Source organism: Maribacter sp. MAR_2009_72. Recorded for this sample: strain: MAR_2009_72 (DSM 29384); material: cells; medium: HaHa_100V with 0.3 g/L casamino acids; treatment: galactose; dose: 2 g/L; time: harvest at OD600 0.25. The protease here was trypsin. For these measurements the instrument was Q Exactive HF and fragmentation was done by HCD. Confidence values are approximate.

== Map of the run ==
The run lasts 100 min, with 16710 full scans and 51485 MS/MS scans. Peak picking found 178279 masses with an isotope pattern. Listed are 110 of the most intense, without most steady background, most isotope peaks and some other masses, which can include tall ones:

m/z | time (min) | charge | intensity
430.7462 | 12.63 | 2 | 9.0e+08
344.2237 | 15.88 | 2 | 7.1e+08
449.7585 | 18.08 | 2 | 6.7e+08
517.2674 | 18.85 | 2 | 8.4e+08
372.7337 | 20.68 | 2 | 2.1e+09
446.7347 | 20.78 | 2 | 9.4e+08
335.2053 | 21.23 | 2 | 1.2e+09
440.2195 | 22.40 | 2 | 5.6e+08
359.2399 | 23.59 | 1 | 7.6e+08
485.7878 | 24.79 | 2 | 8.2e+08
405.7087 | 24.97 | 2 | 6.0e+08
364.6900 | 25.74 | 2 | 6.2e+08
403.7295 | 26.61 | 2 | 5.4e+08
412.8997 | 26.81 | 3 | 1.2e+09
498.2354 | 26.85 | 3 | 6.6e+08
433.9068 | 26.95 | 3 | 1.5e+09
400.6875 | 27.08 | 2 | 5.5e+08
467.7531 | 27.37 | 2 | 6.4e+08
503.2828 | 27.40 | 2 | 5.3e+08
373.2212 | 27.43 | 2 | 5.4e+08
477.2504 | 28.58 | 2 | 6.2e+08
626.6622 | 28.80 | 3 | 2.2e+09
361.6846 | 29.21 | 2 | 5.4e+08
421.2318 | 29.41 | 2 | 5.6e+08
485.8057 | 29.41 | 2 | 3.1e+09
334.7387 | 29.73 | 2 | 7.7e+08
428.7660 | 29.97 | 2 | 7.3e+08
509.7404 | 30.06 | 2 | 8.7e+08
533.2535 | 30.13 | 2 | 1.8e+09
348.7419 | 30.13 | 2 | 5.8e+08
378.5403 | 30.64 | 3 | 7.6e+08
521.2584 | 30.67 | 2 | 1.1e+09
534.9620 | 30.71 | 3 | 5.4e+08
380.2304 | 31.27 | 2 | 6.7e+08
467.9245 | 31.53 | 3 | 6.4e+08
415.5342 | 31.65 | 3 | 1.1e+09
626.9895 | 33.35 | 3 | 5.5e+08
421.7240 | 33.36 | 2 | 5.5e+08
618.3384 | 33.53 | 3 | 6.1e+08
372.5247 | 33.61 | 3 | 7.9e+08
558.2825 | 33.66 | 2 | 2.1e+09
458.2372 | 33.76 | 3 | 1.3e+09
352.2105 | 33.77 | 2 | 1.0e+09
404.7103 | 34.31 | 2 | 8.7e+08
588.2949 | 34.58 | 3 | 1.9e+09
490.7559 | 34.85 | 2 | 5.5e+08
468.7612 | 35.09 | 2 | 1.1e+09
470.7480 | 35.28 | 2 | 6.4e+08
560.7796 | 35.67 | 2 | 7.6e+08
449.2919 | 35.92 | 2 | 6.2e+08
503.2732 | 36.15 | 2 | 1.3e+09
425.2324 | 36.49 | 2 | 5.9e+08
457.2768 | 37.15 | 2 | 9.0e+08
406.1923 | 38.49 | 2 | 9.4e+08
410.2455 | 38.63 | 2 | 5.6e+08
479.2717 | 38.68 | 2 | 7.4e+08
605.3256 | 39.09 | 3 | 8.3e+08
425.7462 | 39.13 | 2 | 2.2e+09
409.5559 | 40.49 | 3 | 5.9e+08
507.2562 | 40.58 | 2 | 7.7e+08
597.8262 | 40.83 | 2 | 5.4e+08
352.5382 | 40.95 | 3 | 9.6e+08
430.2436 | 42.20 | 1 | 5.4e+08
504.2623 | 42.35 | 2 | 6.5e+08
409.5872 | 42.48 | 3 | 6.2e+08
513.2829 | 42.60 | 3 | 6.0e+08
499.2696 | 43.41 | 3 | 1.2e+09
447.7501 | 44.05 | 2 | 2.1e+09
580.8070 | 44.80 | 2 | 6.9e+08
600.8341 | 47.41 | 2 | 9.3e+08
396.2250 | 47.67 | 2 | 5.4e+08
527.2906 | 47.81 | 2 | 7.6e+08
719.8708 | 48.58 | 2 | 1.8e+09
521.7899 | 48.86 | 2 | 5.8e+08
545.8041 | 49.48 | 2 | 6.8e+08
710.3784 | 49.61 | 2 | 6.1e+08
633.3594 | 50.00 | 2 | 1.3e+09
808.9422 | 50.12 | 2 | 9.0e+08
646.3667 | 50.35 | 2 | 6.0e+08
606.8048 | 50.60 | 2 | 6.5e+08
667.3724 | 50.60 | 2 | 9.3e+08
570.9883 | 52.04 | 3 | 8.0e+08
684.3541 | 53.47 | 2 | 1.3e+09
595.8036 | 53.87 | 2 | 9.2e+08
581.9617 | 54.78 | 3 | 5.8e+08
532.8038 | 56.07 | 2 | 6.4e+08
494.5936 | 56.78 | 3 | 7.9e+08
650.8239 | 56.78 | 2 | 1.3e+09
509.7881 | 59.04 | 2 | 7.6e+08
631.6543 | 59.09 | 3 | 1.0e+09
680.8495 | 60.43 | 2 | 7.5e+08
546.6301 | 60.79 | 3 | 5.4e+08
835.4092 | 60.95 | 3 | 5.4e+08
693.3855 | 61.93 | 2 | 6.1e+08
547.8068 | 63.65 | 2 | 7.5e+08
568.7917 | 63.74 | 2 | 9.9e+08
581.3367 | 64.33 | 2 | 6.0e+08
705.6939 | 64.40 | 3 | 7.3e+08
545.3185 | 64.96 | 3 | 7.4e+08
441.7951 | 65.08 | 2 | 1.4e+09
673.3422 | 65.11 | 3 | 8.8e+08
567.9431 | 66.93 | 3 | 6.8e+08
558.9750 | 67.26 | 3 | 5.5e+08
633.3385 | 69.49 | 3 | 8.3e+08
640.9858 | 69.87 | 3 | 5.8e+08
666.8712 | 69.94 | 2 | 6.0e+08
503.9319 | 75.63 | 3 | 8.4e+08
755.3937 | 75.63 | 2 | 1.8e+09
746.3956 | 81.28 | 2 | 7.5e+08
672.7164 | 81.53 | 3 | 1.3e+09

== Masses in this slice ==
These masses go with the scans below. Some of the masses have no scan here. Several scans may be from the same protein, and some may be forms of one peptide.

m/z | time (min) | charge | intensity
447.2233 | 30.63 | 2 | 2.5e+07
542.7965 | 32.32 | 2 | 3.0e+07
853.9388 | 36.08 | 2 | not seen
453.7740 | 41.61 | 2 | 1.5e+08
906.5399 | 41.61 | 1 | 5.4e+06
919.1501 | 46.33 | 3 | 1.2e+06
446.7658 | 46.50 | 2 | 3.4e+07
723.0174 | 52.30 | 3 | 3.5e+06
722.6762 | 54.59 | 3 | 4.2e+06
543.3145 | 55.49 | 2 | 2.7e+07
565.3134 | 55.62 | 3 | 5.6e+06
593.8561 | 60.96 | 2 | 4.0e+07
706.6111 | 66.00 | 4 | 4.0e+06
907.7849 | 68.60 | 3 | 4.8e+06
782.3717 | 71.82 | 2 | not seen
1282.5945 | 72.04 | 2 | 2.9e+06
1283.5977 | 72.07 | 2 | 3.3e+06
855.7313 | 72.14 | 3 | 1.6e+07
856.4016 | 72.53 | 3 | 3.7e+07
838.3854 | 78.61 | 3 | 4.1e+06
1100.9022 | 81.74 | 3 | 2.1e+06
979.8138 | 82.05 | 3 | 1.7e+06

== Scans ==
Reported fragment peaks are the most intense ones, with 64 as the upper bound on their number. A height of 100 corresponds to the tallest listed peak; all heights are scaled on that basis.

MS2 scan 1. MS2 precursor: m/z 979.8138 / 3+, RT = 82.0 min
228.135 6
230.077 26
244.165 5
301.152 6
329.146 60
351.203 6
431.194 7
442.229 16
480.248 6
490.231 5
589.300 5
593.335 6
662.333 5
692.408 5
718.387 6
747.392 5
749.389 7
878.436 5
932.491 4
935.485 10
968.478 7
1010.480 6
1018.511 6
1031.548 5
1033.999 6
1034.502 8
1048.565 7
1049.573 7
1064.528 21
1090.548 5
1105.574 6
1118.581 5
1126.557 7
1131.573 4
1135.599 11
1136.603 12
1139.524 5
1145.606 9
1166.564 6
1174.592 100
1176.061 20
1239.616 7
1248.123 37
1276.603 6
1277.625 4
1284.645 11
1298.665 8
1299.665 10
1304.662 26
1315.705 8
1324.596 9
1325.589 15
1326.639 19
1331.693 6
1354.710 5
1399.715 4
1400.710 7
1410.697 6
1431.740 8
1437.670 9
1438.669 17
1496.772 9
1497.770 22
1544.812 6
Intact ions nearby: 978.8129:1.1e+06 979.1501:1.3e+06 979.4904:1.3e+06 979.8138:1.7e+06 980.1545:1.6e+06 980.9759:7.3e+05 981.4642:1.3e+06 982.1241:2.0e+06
Peaks accounted for: y9 (1064.528), y11 (1276.603), y16++ (968.478), y17++ (1033.999), y18++ (1090.548), y20++ (1174.592), y21++ (1248.123), y22++ (1304.662), b2 (230.077), b3 (329.146), b4 (442.229), b5 (589.300), y21-NH3++ (1239.616), a3 (301.152), y17++ isotope (1034.502)
Candidate: NDVLFPALMNEIFRPDWFGGTQNVR picked at isotope +1 [very likely, 90%]

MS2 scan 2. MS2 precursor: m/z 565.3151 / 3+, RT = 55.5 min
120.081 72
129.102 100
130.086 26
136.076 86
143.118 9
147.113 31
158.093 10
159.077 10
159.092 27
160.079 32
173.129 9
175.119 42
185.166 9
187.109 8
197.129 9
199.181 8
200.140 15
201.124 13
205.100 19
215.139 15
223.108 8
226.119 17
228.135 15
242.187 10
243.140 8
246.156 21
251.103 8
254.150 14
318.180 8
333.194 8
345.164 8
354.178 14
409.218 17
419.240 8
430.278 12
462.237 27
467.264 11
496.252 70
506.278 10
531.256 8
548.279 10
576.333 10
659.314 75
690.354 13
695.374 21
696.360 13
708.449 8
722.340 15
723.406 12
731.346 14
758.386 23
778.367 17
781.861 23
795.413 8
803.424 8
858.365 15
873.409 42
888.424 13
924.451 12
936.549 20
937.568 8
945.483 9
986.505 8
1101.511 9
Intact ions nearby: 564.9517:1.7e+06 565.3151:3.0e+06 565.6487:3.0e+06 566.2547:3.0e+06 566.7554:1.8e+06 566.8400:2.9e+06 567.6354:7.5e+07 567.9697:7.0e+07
Peaks accounted for: y1 (175.119), y2 (246.156), y3 (409.218), y4 (496.252), y5 (659.314), y6 (758.386), y7 (873.409), y8 (986.505), b2 (242.187), b6 (708.449), b8 (936.549), y1-NH3 (158.093), int(PQQ) (354.178), int(PQQL) (467.264), int(PQQLLD) (695.374), Y immonium (136.076)
Candidate: IKPQQLLDVYSYAR [near certain, 99%]

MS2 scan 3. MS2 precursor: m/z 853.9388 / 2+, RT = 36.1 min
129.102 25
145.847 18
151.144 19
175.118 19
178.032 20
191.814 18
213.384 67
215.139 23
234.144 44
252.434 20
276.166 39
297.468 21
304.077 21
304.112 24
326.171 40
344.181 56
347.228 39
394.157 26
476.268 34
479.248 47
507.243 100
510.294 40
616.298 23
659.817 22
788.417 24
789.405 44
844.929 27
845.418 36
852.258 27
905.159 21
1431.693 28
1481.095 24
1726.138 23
Peaks accounted for: -
Candidate: no peptide assigned

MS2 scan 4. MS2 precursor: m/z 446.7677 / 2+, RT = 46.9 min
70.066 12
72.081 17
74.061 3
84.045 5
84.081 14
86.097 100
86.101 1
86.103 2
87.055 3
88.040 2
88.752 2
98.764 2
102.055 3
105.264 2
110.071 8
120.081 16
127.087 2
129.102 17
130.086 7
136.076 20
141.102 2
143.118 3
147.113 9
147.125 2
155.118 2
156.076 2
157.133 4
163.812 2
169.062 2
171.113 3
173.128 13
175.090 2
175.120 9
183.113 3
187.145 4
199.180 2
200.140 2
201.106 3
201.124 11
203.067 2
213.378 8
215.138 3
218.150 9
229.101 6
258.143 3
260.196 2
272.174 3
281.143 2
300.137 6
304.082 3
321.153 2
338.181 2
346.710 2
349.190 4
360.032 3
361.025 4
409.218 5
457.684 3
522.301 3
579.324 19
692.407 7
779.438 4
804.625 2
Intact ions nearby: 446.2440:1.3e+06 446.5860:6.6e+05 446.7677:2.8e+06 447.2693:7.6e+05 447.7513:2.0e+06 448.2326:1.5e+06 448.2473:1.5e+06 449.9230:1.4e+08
Peaks accounted for: y1 (175.120), y2 (338.181), y3 (409.218), y4 (522.301), y5 (579.324), y6 (692.407), y6++ (346.710), y7 (779.438), b2 (201.124), y2-NH3 (321.153), b2-H2O (183.113), a2 (173.128), int(LG-CO) (143.118), int(LG) (171.113), int(SLG) (258.143), L/I immonium (86.097), Y immonium (136.076)
Candidate: LSLGLAYR [near certain, 99%]

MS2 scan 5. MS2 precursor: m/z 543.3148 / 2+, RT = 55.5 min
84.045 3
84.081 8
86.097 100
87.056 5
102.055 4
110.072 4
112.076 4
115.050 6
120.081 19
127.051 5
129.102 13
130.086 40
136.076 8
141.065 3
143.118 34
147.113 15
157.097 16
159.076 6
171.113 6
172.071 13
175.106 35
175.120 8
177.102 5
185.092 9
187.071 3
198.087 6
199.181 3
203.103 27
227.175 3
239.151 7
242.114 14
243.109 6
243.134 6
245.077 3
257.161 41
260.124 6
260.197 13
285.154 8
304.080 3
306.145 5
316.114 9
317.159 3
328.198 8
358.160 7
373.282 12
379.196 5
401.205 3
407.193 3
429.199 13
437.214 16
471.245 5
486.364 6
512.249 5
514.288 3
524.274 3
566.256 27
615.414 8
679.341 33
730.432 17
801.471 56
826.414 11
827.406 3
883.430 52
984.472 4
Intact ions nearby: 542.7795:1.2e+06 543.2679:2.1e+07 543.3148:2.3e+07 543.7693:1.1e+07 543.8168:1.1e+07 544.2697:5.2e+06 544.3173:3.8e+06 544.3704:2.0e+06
Peaks accounted for: y1 (147.113), y2 (260.197), y3 (373.282), y4 (486.364), y5 (615.414), y6 (730.432), y7 (801.471), b2 (115.050), b3 (172.071), b4 (285.154), y1-H2O (129.102), y1-NH3 (130.086), a2 (87.056), a4 (257.161), int(ADE) (316.114), int(DEI) (358.160), int(IADE) (429.199), int(DEIL) (471.245), E-H2O immonium (84.045), K-NH3 immonium (84.081), L/I immonium (86.097), E immonium (102.055)
Candidate: GGGIADEILLK [near certain, 99%]
Looks chimeric with: TTGFLEFDR (2+, m/z 543.27): y1 (175.120), b2 (203.103), b3 (260.124), b4 (407.193), y3 (437.214), y4 (566.256), y5 (679.341), y6 (826.414), y7 (883.430), y8 (984.472)

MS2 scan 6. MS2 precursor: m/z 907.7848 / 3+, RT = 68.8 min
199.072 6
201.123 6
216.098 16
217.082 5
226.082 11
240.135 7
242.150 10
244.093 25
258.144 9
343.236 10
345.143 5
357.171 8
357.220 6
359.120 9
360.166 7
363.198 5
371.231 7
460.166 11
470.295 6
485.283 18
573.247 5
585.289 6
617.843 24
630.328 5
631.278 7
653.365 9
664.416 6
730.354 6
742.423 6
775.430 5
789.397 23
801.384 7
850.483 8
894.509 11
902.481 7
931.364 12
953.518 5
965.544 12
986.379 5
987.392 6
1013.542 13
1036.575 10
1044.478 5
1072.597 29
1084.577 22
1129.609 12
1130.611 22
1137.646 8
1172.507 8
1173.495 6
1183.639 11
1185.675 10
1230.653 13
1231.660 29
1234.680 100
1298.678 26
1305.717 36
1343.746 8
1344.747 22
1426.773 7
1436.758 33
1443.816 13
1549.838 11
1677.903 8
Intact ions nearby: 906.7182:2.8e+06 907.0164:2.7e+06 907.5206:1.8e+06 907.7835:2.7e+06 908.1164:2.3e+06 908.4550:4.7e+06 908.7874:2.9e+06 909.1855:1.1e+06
Peaks accounted for: y5 (664.416), y7 (894.509), y8 (965.544), y9 (1036.575), y11 (1234.680), y11++ (617.843), y12 (1305.717), y12++ (653.365), y13 (1436.758), y14 (1549.838), y14++ (775.430), y15 (1677.903), y17++ (953.518), b2 (244.093), b3 (359.120), b4 (460.166), b8 (931.364), b10 (1172.507), b2-H2O (226.082), a2 (216.098), int(DT-H2O) (199.072), int(DT) (217.082), int(IQ) (242.150), int(TLK) (343.236), int(DTQ) (345.143)
Candidate: NEDTQDLDIQIMAPTAATEFTLKR [near certain, 99%]

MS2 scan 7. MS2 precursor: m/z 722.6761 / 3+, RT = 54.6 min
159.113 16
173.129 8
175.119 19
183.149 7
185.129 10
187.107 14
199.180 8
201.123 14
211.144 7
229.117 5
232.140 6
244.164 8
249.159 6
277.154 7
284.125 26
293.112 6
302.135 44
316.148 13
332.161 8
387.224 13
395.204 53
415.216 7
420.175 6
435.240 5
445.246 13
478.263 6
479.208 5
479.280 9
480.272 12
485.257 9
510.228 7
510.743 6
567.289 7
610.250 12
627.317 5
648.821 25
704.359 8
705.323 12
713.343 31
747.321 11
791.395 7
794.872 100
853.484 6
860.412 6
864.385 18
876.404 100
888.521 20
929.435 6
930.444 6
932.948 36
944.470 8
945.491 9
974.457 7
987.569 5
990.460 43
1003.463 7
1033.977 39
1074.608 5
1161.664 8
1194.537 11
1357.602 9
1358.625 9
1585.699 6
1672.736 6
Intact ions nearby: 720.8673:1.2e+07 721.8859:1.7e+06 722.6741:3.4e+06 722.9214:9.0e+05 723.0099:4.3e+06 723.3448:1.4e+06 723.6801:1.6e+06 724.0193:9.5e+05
Peaks accounted for: y1 (175.119), y3 (395.204), y4 (510.228), y7 (864.385), y8++ (510.743), y9++ (567.289), y10++ (648.821), y11++ (713.343), y12++ (794.872), y13++ (876.404), y14++ (932.948), y15++ (990.460), y16++ (1033.977), b2 (187.107), b3 (302.135), b4 (415.216), y8-NH3 (1003.463), b3-H2O (284.125), a2 (159.113), a4 (387.224), int(DL-CO) (201.123), int(DL) (229.117), int(LY-CO) (249.159), int(LY) (277.154), int(YE) (293.112), int(SDL) (316.148)
Candidate: VSDLYYEYIRPQEN[Deamidated]GYR [near certain, 99%]

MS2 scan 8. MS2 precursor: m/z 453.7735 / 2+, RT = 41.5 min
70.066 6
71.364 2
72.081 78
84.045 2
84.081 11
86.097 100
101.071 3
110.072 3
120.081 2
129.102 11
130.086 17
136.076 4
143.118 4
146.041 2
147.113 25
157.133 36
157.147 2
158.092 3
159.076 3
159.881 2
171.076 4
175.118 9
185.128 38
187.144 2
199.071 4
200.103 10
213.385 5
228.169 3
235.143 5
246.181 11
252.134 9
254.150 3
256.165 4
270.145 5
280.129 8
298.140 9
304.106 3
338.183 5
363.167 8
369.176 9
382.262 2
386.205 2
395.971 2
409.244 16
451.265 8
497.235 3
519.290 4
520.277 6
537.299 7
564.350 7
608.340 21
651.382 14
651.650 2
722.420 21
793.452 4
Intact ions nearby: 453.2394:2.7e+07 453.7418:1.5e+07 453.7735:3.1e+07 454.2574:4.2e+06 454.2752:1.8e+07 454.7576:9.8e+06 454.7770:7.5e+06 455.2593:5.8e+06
Peaks accounted for: y1 (175.118), y2 (338.183), y3 (451.265), y4 (564.350), y5 (651.382), y6 (722.420), y7 (793.452), b2 (185.128), b3 (256.165), y1-NH3 (158.092), a2 (157.133), a3 (228.169), int(AS) (159.076), L/I immonium (86.097), Y immonium (136.076)
Candidate: LAASLLYR [near certain, 99%]

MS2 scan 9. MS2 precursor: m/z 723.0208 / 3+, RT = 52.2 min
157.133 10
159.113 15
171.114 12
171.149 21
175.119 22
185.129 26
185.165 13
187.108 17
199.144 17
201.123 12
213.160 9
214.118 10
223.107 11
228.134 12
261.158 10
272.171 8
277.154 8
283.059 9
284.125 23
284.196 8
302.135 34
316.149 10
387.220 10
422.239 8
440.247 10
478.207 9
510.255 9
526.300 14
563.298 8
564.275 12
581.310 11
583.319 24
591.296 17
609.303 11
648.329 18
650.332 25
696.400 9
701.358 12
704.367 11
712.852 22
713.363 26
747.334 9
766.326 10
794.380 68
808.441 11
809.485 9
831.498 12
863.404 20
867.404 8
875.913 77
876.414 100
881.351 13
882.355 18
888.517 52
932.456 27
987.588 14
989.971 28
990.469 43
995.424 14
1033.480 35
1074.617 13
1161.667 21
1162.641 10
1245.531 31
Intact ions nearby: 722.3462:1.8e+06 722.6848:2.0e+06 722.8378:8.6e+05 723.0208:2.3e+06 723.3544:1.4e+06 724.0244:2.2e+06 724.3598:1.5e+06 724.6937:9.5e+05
Peaks accounted for: y1 (175.119), y7 (863.404), y8++ (510.255), y10++ (648.329), y11++ (712.852), y12++ (794.380), y13++ (875.913), y14++ (932.456), y15++ (989.971), y16++ (1033.480), b2 (187.108), b3 (302.135), y13-NH3++ (867.404), b3-H2O (284.125), a2 (159.113), int(SDL) (316.149), y13++ isotope (876.414), y15++ isotope (990.469)
Candidate: VSDLYYEYIRPQENGYR picked at isotope +2 [near certain, 99%]

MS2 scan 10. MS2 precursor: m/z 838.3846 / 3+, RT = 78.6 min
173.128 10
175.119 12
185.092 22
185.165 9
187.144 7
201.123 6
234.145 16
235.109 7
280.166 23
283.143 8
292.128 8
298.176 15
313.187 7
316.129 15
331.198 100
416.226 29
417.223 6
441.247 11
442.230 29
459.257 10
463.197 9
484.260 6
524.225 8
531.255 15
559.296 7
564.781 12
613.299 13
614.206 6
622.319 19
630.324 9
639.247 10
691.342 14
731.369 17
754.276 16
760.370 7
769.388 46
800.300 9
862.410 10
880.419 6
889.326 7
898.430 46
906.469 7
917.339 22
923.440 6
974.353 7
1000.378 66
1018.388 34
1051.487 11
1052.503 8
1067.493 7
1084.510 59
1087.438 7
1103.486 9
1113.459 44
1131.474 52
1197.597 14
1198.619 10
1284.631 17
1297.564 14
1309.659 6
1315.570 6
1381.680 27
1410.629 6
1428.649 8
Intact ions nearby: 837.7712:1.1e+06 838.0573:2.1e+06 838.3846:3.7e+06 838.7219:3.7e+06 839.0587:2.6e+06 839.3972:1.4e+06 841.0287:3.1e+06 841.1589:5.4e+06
Peaks accounted for: y2 (234.145), y3 (331.198), y4 (459.257), y5 (622.319), y6 (769.388), y7 (898.430), y8 (1084.510), y9 (1197.597), y10 (1284.631), y11 (1381.680), y11++ (691.342), b4 (524.225), b5 (639.247), b6 (754.276), b7 (917.339), b8 (1018.388), b9 (1131.474), b11 (1315.570), b12 (1428.649), y3-H2O (313.187), y4-H2O (441.247), y4-NH3 (442.230), y7-H2O (880.419), y8-NH3 (1067.493), b8-H2O (1000.378), b9-H2O (1113.459), b12-H2O (1410.629), a9 (1103.486), int(SL-CO) (173.128), int(PS) (185.092), int(SL) (201.123), int(LPS-H2O) (280.166), int(YQ) (292.128), int(LPS) (298.176), int(EW) (316.129), int(WEF) (463.197), int(PSLWE) (613.299), int(PSLWEF) (760.370)
Candidate: AEWHDDYTLPSLWEFYQPSK picked at isotope +1 [near certain, 99%]

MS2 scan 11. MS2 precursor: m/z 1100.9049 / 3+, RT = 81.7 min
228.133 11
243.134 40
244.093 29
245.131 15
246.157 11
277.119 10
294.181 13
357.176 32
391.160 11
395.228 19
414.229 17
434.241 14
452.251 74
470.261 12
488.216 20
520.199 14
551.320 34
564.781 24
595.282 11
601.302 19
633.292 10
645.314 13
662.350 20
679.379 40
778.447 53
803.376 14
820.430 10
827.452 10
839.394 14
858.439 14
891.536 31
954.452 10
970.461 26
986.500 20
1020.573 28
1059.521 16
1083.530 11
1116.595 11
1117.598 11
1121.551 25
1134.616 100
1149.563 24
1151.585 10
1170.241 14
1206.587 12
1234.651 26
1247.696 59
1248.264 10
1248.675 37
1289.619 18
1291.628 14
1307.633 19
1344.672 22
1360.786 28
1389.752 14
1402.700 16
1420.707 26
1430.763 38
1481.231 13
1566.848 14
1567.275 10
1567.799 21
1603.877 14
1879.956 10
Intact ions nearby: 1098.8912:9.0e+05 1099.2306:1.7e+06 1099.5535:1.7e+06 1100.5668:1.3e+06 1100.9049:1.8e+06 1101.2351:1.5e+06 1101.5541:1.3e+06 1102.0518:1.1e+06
Peaks accounted for: y2 (294.181), y3 (395.228), y4 (452.251), y5 (551.320), y6 (679.379), y7 (778.447), y8 (891.536), y9 (1020.573), y10 (1134.616), y11 (1247.696), y12 (1360.786), y14 (1603.877), b2 (245.131), b4 (488.216), b5 (601.302), b7 (858.439), b8 (986.500), b9 (1149.563), b10 (1206.587), b11 (1307.633), b12 (1420.707), b13 (1567.799), b16++ (970.461), y4-H2O (434.241), y6-NH3 (662.350), y10-H2O (1116.595), y10-NH3 (1117.598), b10-NH3++ (595.282), b11-H2O (1289.619), b11-H2O++ (645.314), b12-H2O (1402.700), int(IN) (228.133), int(EL) (243.134), int(QD) (244.093), int(FE) (277.119), int(IQD) (357.176), int(FEN) (391.160), int(IQDL) (470.261)
Candidate: MIQDLKEQYGTIFENELINEIVQVGTFK picked at isotope +1 [near certain, 99%]

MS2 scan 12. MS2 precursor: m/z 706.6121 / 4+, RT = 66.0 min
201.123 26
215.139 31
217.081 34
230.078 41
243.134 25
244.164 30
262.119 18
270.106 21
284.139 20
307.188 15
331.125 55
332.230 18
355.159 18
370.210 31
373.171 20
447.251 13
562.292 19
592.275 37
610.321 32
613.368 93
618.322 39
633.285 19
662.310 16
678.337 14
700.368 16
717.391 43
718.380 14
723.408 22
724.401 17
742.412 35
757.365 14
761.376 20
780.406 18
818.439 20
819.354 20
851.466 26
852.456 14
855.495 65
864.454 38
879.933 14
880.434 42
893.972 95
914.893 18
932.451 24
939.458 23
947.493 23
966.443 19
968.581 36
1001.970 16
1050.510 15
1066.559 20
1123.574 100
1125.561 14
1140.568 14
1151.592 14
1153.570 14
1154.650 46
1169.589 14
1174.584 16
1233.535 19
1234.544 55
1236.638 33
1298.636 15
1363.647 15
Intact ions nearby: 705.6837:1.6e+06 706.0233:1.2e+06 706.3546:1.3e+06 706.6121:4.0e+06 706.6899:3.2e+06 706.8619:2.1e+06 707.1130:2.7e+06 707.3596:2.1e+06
Peaks accounted for: y3 (332.230), y4 (447.251), y5 (610.321), y6 (723.408), y7 (851.466), y9 (1066.559), y10 (1123.574), y10++ (562.292), y11 (1236.638), y12++ (700.368), y20++ (1169.589), b4 (373.171), b10 (1050.510), b4-H2O (355.159), int(QQL) (370.210)
Candidate: GDVTLSGEKYIFNYLGSQQLYDGKK [near certain, 99%]

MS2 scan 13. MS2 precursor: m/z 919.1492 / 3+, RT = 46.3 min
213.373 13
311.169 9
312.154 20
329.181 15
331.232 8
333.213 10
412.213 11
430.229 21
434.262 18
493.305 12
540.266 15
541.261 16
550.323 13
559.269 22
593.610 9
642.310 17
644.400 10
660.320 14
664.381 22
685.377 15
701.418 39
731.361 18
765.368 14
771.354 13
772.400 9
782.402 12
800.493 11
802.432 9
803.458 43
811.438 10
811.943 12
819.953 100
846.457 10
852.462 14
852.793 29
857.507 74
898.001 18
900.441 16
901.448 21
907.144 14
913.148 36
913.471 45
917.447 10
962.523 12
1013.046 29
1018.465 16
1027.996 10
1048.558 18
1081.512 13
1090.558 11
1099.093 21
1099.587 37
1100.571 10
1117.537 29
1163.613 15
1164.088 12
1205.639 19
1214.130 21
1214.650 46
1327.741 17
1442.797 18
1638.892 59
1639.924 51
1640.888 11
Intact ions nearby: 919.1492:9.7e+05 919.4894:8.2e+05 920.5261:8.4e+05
Peaks accounted for: y3 (333.213), y4 (434.262), y6 (644.400), y7 (701.418), y8 (800.493), y9 (857.507), y10++ (493.305), y11++ (550.323), y12 (1214.650), y13 (1327.741), y13++ (664.381), y14 (1442.797), y16 (1638.892), y16++ (819.953), y18++ (898.001), y19++ (962.523), y20++ (1013.046), y21++ (1048.558), y22++ (1099.093), y23++ (1163.613), y24++ (1214.130), y25+++ (852.462), b3 (329.181), b4 (430.229), b5 (559.269), b6 (660.320), b7 (731.361), b10 (1018.465), b11 (1117.537), b20++ (1027.996), y16-NH3++ (811.438), y22-NH3++ (1090.558), y24-NH3++ (1205.639), b3-H2O (311.169), b3-NH3 (312.154), b4-H2O (412.213), b5-H2O (541.261), b6-H2O (642.310), p-H2O+++ (913.148), p-NH3+++ (913.471), int(PVDLD) (540.266), y16-NH3++ isotope (811.943), y25+++ isotope (852.793), y22++ isotope (1099.587)
Candidate: EAKTETATEGVPVDLDNKGVGPITSVK [near certain, 99%]

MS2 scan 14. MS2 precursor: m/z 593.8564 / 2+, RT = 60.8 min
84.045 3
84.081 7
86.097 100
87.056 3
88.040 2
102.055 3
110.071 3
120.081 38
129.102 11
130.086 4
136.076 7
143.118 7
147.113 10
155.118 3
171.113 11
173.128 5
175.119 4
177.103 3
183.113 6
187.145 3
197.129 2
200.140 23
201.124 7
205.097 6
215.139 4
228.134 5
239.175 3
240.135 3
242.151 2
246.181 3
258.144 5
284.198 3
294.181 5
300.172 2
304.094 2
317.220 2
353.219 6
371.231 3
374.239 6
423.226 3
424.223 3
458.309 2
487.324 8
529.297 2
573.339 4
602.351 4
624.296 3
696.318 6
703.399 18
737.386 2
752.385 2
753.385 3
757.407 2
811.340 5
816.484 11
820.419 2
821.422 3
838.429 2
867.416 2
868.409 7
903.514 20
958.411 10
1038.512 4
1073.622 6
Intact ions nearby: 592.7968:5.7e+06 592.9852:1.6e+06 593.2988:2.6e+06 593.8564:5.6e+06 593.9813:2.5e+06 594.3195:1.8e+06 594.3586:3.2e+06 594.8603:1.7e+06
Peaks accounted for: y1 (147.113), y2 (246.181), y3 (317.220), y4 (374.239), y5 (487.324), y6 (602.351), y7 (703.399), y8 (816.484), y9 (903.514), y11 (1073.622), b2 (171.113), b3 (284.198), b4 (371.231), y1-H2O (129.102), y1-NH3 (130.086), b4-H2O (353.219), a2 (143.118), int(LS-CO) (173.128), int(LS-H2O) (183.113), int(LT-CO) (187.145), int(LT-H2O) (197.129), int(LS) (201.124), int(LT) (215.139), int(GAV) (228.134), int(GLS-H2O) (240.135), int(IGA) (242.151), int(GLS) (258.144), K-NH3 immonium (84.081), L/I immonium (86.097), D immonium (88.040)
Candidate: LGLSLTDIGAVK [near certain, 99%]

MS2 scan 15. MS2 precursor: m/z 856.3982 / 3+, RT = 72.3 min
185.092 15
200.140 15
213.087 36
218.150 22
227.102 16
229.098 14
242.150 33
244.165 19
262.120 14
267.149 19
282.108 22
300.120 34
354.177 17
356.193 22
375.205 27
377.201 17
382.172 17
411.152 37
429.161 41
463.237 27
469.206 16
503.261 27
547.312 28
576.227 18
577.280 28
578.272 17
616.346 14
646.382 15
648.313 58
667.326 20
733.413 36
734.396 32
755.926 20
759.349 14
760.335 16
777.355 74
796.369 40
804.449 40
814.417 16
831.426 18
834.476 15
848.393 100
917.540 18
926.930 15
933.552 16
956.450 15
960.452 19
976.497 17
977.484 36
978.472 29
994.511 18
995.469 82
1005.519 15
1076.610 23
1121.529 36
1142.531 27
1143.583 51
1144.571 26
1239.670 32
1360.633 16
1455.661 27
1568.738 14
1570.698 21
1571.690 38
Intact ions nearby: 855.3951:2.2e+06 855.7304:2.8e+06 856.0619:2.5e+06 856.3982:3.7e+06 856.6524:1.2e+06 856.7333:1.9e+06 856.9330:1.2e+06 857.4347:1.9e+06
Peaks accounted for: y2 (218.150), y4 (463.237), y5 (577.280), y6 (648.313), y7 (777.355), y8 (848.393), y9 (995.469), y10 (1142.531), y14 (1570.698), b2 (242.150), b3 (356.193), b4 (503.261), b5 (616.346), b7 (831.426), b8 (994.511), y2-H2O (200.140), y7-H2O (759.349), y7-NH3 (760.335), b7-NH3 (814.417), b8-H2O (976.497), b8-NH3 (977.484), int(PDS-H2O) (282.108), int(PDS) (300.120), int(NFI) (375.205), int(PDSE) (429.161), int(PDSEF) (576.227), y14 isotope (1571.690)
Candidate: LQNFINTYPDSEFFAEANNMAK picked at isotope +3 [near certain, 98%]

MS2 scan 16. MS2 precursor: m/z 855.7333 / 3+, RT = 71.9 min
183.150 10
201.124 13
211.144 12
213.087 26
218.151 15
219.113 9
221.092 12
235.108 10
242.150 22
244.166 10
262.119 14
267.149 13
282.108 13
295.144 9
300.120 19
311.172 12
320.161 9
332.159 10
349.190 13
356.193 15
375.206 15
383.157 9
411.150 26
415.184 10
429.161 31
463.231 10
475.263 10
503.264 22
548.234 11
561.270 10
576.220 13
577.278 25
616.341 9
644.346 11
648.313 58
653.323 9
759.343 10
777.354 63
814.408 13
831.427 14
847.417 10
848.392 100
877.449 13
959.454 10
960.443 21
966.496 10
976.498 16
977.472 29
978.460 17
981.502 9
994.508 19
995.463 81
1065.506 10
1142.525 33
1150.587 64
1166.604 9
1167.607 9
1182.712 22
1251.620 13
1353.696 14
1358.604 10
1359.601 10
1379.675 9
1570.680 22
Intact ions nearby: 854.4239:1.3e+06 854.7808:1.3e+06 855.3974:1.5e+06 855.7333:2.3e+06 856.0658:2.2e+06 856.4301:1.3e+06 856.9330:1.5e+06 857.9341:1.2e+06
Peaks accounted for: y2 (218.151), y3 (349.190), y4 (463.231), y5 (577.278), y6 (648.313), y7 (777.354), y8 (848.392), y9 (995.463), y10 (1142.525), y12 (1358.604), y14 (1570.680), b2 (242.150), b3 (356.193), b4 (503.264), b5 (616.341), b7 (831.427), b8 (994.508), y2-NH3 (201.124), y3-NH3 (332.159), y7-H2O (759.343), b7-NH3 (814.408), b8-H2O (976.498), b8-NH3 (977.472), a4 (475.263), int(PD) (213.087), int(FA) (219.113), int(NF) (262.119), int(FF-CO) (267.149), int(PDS-H2O) (282.108), int(FF) (295.144), int(PDS) (300.120), int(PDSE) (429.161), y12 isotope (1359.601)
Candidate: LQNFINTYPDSEFFAEANNMAK picked at isotope +1 [near certain, 99%]

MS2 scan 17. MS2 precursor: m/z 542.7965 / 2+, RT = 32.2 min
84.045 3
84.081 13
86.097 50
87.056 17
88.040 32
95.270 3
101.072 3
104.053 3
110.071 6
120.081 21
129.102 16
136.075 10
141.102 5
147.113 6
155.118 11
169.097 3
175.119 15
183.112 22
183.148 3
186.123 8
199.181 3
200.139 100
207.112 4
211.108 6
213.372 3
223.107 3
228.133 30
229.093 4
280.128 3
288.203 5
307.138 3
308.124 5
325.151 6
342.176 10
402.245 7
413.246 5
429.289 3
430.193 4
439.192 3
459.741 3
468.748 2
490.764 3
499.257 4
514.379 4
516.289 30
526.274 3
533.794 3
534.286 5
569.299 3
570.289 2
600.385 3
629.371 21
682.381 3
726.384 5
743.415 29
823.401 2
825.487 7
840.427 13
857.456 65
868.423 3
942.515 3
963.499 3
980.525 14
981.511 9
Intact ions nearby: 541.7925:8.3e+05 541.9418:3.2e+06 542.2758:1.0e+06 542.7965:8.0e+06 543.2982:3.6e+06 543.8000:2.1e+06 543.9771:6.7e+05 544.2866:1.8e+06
Peaks accounted for: y1 (175.119), y2 (288.203), y3 (402.245), y4 (516.289), y5 (629.371), y6 (743.415), y7 (857.456), b2 (228.133), b3 (342.176), b5 (569.299), y4-NH3 (499.257), y6-NH3 (726.384), y7-NH3 (840.427), b2-NH3 (211.108), b3-NH3 (325.151), b4-NH3 (439.192), a1 (87.056), a2 (200.139), p-H2O++ (533.794), p-NH3++ (534.286), int(NN) (229.093), L/I immonium (86.097)
Candidate: NLNNLNNLR [near certain, 99%]

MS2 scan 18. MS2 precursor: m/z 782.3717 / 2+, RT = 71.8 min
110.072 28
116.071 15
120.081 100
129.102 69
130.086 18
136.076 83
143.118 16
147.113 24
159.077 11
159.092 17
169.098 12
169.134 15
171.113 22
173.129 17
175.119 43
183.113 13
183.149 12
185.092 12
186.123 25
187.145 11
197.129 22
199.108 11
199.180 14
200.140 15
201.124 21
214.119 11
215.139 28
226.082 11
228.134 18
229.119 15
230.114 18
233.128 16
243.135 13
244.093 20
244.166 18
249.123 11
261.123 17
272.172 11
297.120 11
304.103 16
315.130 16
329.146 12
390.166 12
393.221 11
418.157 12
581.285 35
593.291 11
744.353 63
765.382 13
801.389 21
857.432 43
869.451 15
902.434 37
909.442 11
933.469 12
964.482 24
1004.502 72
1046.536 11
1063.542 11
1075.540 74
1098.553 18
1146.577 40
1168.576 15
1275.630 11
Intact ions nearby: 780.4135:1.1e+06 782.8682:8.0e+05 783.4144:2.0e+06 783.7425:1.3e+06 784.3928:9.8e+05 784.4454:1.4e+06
Peaks accounted for: y1 (175.119), y3 (393.221), y5 (581.285), y6 (744.353), y7 (857.432), y8 (1004.502), y9 (1075.540), y10 (1146.577), y11 (1275.630), b4 (418.157), a3 (261.123), int(NE-H2O) (226.082), int(NE) (244.093), int(NEA-H2O) (297.120), int(NEA) (315.130), F immonium (120.081), Y immonium (136.076)
Candidate: SSNEAAFLYGMFAR [very likely, 90%]
Looks chimeric with: NVDLMGLPYENPVTGGSVYYR (3+, m/z 782.05): b2 (214.119), b3 (329.146), y7 (801.389), y8 (902.434), y10 (1098.553)

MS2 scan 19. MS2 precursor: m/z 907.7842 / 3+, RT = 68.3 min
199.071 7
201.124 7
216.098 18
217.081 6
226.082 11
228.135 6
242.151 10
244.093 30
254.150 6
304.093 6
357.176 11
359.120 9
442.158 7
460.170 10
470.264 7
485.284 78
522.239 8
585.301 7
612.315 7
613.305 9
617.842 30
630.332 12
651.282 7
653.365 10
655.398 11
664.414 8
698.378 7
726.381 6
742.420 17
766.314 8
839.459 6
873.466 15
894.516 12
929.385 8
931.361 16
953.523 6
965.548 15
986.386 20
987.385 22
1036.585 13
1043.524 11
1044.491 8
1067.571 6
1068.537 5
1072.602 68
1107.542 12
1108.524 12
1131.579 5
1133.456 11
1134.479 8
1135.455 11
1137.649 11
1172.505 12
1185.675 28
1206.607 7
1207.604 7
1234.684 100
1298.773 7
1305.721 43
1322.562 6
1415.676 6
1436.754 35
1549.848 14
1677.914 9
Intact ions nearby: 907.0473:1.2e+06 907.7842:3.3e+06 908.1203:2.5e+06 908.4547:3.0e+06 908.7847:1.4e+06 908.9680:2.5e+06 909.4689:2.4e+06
Same precursor as scan 6. Recurring here: scan 6's y11, y11++, y12, y12++, y13, y14, y15 and y17++.
Peaks accounted for: y5 (664.414), y7 (894.516), y8 (965.548), y9 (1036.585), y11 (1234.684), y11++ (617.842), y12 (1305.721), y12++ (653.365), y13 (1436.754), y14 (1549.848), y15 (1677.914), y15++ (839.459), y17++ (953.523), y19++ (1067.571), y20++ (1131.579), b2 (244.093), b3 (359.120), b4 (460.170), b8 (931.361), b10 (1172.505), b2-H2O (226.082), b4-H2O (442.158), a2 (216.098), int(DT-H2O) (199.071), int(DT) (217.081), int(IQ) (242.151), int(QDL) (357.176), int(LDIQ) (470.264)
Candidate: NEDTQDLDIQIMAPTAATEFTLKR [near certain, 99%]

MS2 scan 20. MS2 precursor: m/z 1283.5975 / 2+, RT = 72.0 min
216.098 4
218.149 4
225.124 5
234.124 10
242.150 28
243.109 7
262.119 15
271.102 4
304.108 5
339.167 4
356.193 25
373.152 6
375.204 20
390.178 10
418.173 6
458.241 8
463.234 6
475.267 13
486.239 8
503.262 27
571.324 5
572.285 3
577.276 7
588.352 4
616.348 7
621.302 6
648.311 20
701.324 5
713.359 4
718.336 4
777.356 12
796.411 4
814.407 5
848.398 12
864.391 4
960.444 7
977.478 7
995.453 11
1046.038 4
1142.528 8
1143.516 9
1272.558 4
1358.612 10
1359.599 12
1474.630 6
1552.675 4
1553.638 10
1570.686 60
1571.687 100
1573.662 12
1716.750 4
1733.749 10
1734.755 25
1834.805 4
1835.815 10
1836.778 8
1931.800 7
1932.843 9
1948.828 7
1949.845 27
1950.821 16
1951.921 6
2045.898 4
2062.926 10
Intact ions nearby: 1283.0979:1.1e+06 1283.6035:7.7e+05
Peaks accounted for: y2 (218.149), y4 (463.234), y5 (577.276), y6 (648.311), y7 (777.356), y8 (848.398), y9 (995.453), y10 (1142.528), y12 (1358.612), y14 (1570.686), y15 (1733.749), y16 (1834.805), y17 (1948.828), b2 (242.150), b3 (356.193), b4 (503.262), b5 (616.348), y14-NH3 (1553.638), y15-NH3 (1716.750), y17-NH3 (1931.800), b2-NH3 (225.124), b3-NH3 (339.167), b4-NH3 (486.239), b6-NH3 (713.359), b7-NH3 (814.407), b8-NH3 (977.478), b13-NH3 (1552.675), a4 (475.267), a5 (588.352), int(NT) (216.098), int(NF-CO) (234.124), int(QN) (243.109), int(NF) (262.119), int(NFI) (375.204), int(QNF) (390.178), y14 isotope (1571.687), y15 isotope (1734.755), y16 isotope (1835.815), y17 isotope (1949.845)
Candidate: LQNFINTYPDSEFFAEANNMAK picked at isotope +2 [likely, 65%] or LQNFIN[Deamidated]TYPDSEFFAEANNMAK picked at isotope +1 [long shot, 30%]
Either deamidation, or the instrument picked a heavier isotope.

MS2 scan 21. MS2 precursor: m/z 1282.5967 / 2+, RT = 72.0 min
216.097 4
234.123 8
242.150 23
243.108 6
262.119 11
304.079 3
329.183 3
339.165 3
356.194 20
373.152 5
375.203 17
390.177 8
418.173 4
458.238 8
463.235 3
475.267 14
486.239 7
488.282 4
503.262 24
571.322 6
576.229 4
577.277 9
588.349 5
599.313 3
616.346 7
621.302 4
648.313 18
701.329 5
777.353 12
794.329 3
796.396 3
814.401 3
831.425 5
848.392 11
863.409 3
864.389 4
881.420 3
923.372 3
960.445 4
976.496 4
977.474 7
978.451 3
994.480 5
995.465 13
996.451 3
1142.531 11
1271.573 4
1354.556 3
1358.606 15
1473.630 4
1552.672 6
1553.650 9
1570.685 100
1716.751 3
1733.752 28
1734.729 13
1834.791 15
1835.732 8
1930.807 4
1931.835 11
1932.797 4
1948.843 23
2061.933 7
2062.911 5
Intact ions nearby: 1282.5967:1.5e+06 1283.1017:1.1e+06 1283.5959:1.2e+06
Peaks accounted for: y4 (463.235), y5 (577.277), y6 (648.313), y7 (777.353), y8 (848.392), y9 (995.465), y10 (1142.531), y11 (1271.573), y12 (1358.606), y13 (1473.630), y14 (1570.685), y15 (1733.752), y16 (1834.791), y17 (1948.843), y18 (2061.933), b2 (242.150), b3 (356.194), b4 (503.262), b5 (616.346), y14-NH3 (1553.650), y17-H2O (1930.807), y17-NH3 (1931.835), b3-NH3 (339.165), b4-NH3 (486.239), b5-NH3 (599.313), b7-NH3 (814.401), b8-H2O (976.496), b8-NH3 (977.474), a4 (475.267), a5 (588.349), int(NT) (216.097), int(NF-CO) (234.123), int(QN) (243.108), int(NF) (262.119), int(INT) (329.183), int(NFI) (375.203), int(QNF) (390.177), int(PDSEF) (576.229)
Candidate: LQNFINTYPDSEFFAEANNMAK [near certain, 99%]

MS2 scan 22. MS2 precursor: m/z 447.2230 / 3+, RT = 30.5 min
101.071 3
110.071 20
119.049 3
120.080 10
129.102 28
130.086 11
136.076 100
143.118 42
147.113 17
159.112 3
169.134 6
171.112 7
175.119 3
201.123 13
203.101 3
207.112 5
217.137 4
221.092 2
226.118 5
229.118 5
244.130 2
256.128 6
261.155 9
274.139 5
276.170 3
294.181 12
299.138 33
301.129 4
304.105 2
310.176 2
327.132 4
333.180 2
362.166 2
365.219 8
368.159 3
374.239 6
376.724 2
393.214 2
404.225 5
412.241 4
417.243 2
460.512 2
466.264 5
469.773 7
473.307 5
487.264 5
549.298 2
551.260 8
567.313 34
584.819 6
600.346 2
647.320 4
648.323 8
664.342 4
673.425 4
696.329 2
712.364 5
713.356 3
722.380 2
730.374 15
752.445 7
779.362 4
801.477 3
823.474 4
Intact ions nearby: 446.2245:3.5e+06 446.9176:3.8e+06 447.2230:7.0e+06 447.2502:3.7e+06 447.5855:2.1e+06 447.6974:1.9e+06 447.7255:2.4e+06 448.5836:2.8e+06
Peaks accounted for: -
Candidate: unidentified

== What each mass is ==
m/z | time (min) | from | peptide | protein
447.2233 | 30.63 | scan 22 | unlabelled | -
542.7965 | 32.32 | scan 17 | NLNNLNNLR | -
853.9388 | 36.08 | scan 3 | unlabelled | -
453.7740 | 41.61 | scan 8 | LAASLLYR | Type IX secretion system membrane protein, PorP/SprF family (A0ABY0ULP3)
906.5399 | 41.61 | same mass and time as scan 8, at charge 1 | LAASLLYR | Type IX secretion system membrane protein, PorP/SprF family (A0ABY0ULP3)
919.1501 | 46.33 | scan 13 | EAKTETATEGVPVDLDNKGVGPITSVK | -
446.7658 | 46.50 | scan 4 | LSLGLAYR | Type IX secretion system membrane protein, PorP/SprF family (A0ABY0ULP3)
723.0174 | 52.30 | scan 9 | VSDLYYEYIRPQENGYR picked at isotope +2 | -
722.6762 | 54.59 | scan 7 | VSDLYYEYIRPQEN[Deamidated]GYR | -
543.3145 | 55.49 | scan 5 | GGGIADEILLK | -
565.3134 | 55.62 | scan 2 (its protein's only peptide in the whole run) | IKPQQLLDVYSYAR | DNA 3'-5' helicase (A0ABY0UFG3) (rests on one peptide)
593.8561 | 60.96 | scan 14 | LGLSLTDIGAVK | -
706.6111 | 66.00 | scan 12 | GDVTLSGEKYIFNYLGSQQLYDGKK | -
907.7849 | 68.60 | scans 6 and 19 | NEDTQDLDIQIMAPTAATEFTLKR | -
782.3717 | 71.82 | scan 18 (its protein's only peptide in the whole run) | SSNEAAFLYGMFAR | Oxidoreductase alpha (Molybdopterin) subunit (A0ABY0UU86) (rests on one peptide)
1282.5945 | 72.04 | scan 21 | LQNFINTYPDSEFFAEANNMAK | -
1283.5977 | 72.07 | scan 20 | LQNFINTYPDSEFFAEANNMAK picked at isotope +2 (uncertain) | -
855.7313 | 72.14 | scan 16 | LQNFINTYPDSEFFAEANNMAK picked at isotope +1 | -
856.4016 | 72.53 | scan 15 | LQNFINTYPDSEFFAEANNMAK picked at isotope +3 | -
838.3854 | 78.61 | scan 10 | AEWHDDYTLPSLWEFYQPSK picked at isotope +1 | -
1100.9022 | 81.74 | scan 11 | MIQDLKEQYGTIFENELINEIVQVGTFK picked at isotope +1 | -
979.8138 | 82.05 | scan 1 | NDVLFPALMNEIFRPDWFGGTQNVR picked at isotope +1 | -

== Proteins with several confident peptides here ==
- Scans 4 and 8: 2 peptides of Type IX secretion system membrane protein, PorP/SprF family (SAMN05192545_2260, A0ABY0ULP3, Maribacter dokdonensis). These scans cover residues 52-59 and 242-249 of its 308 residues.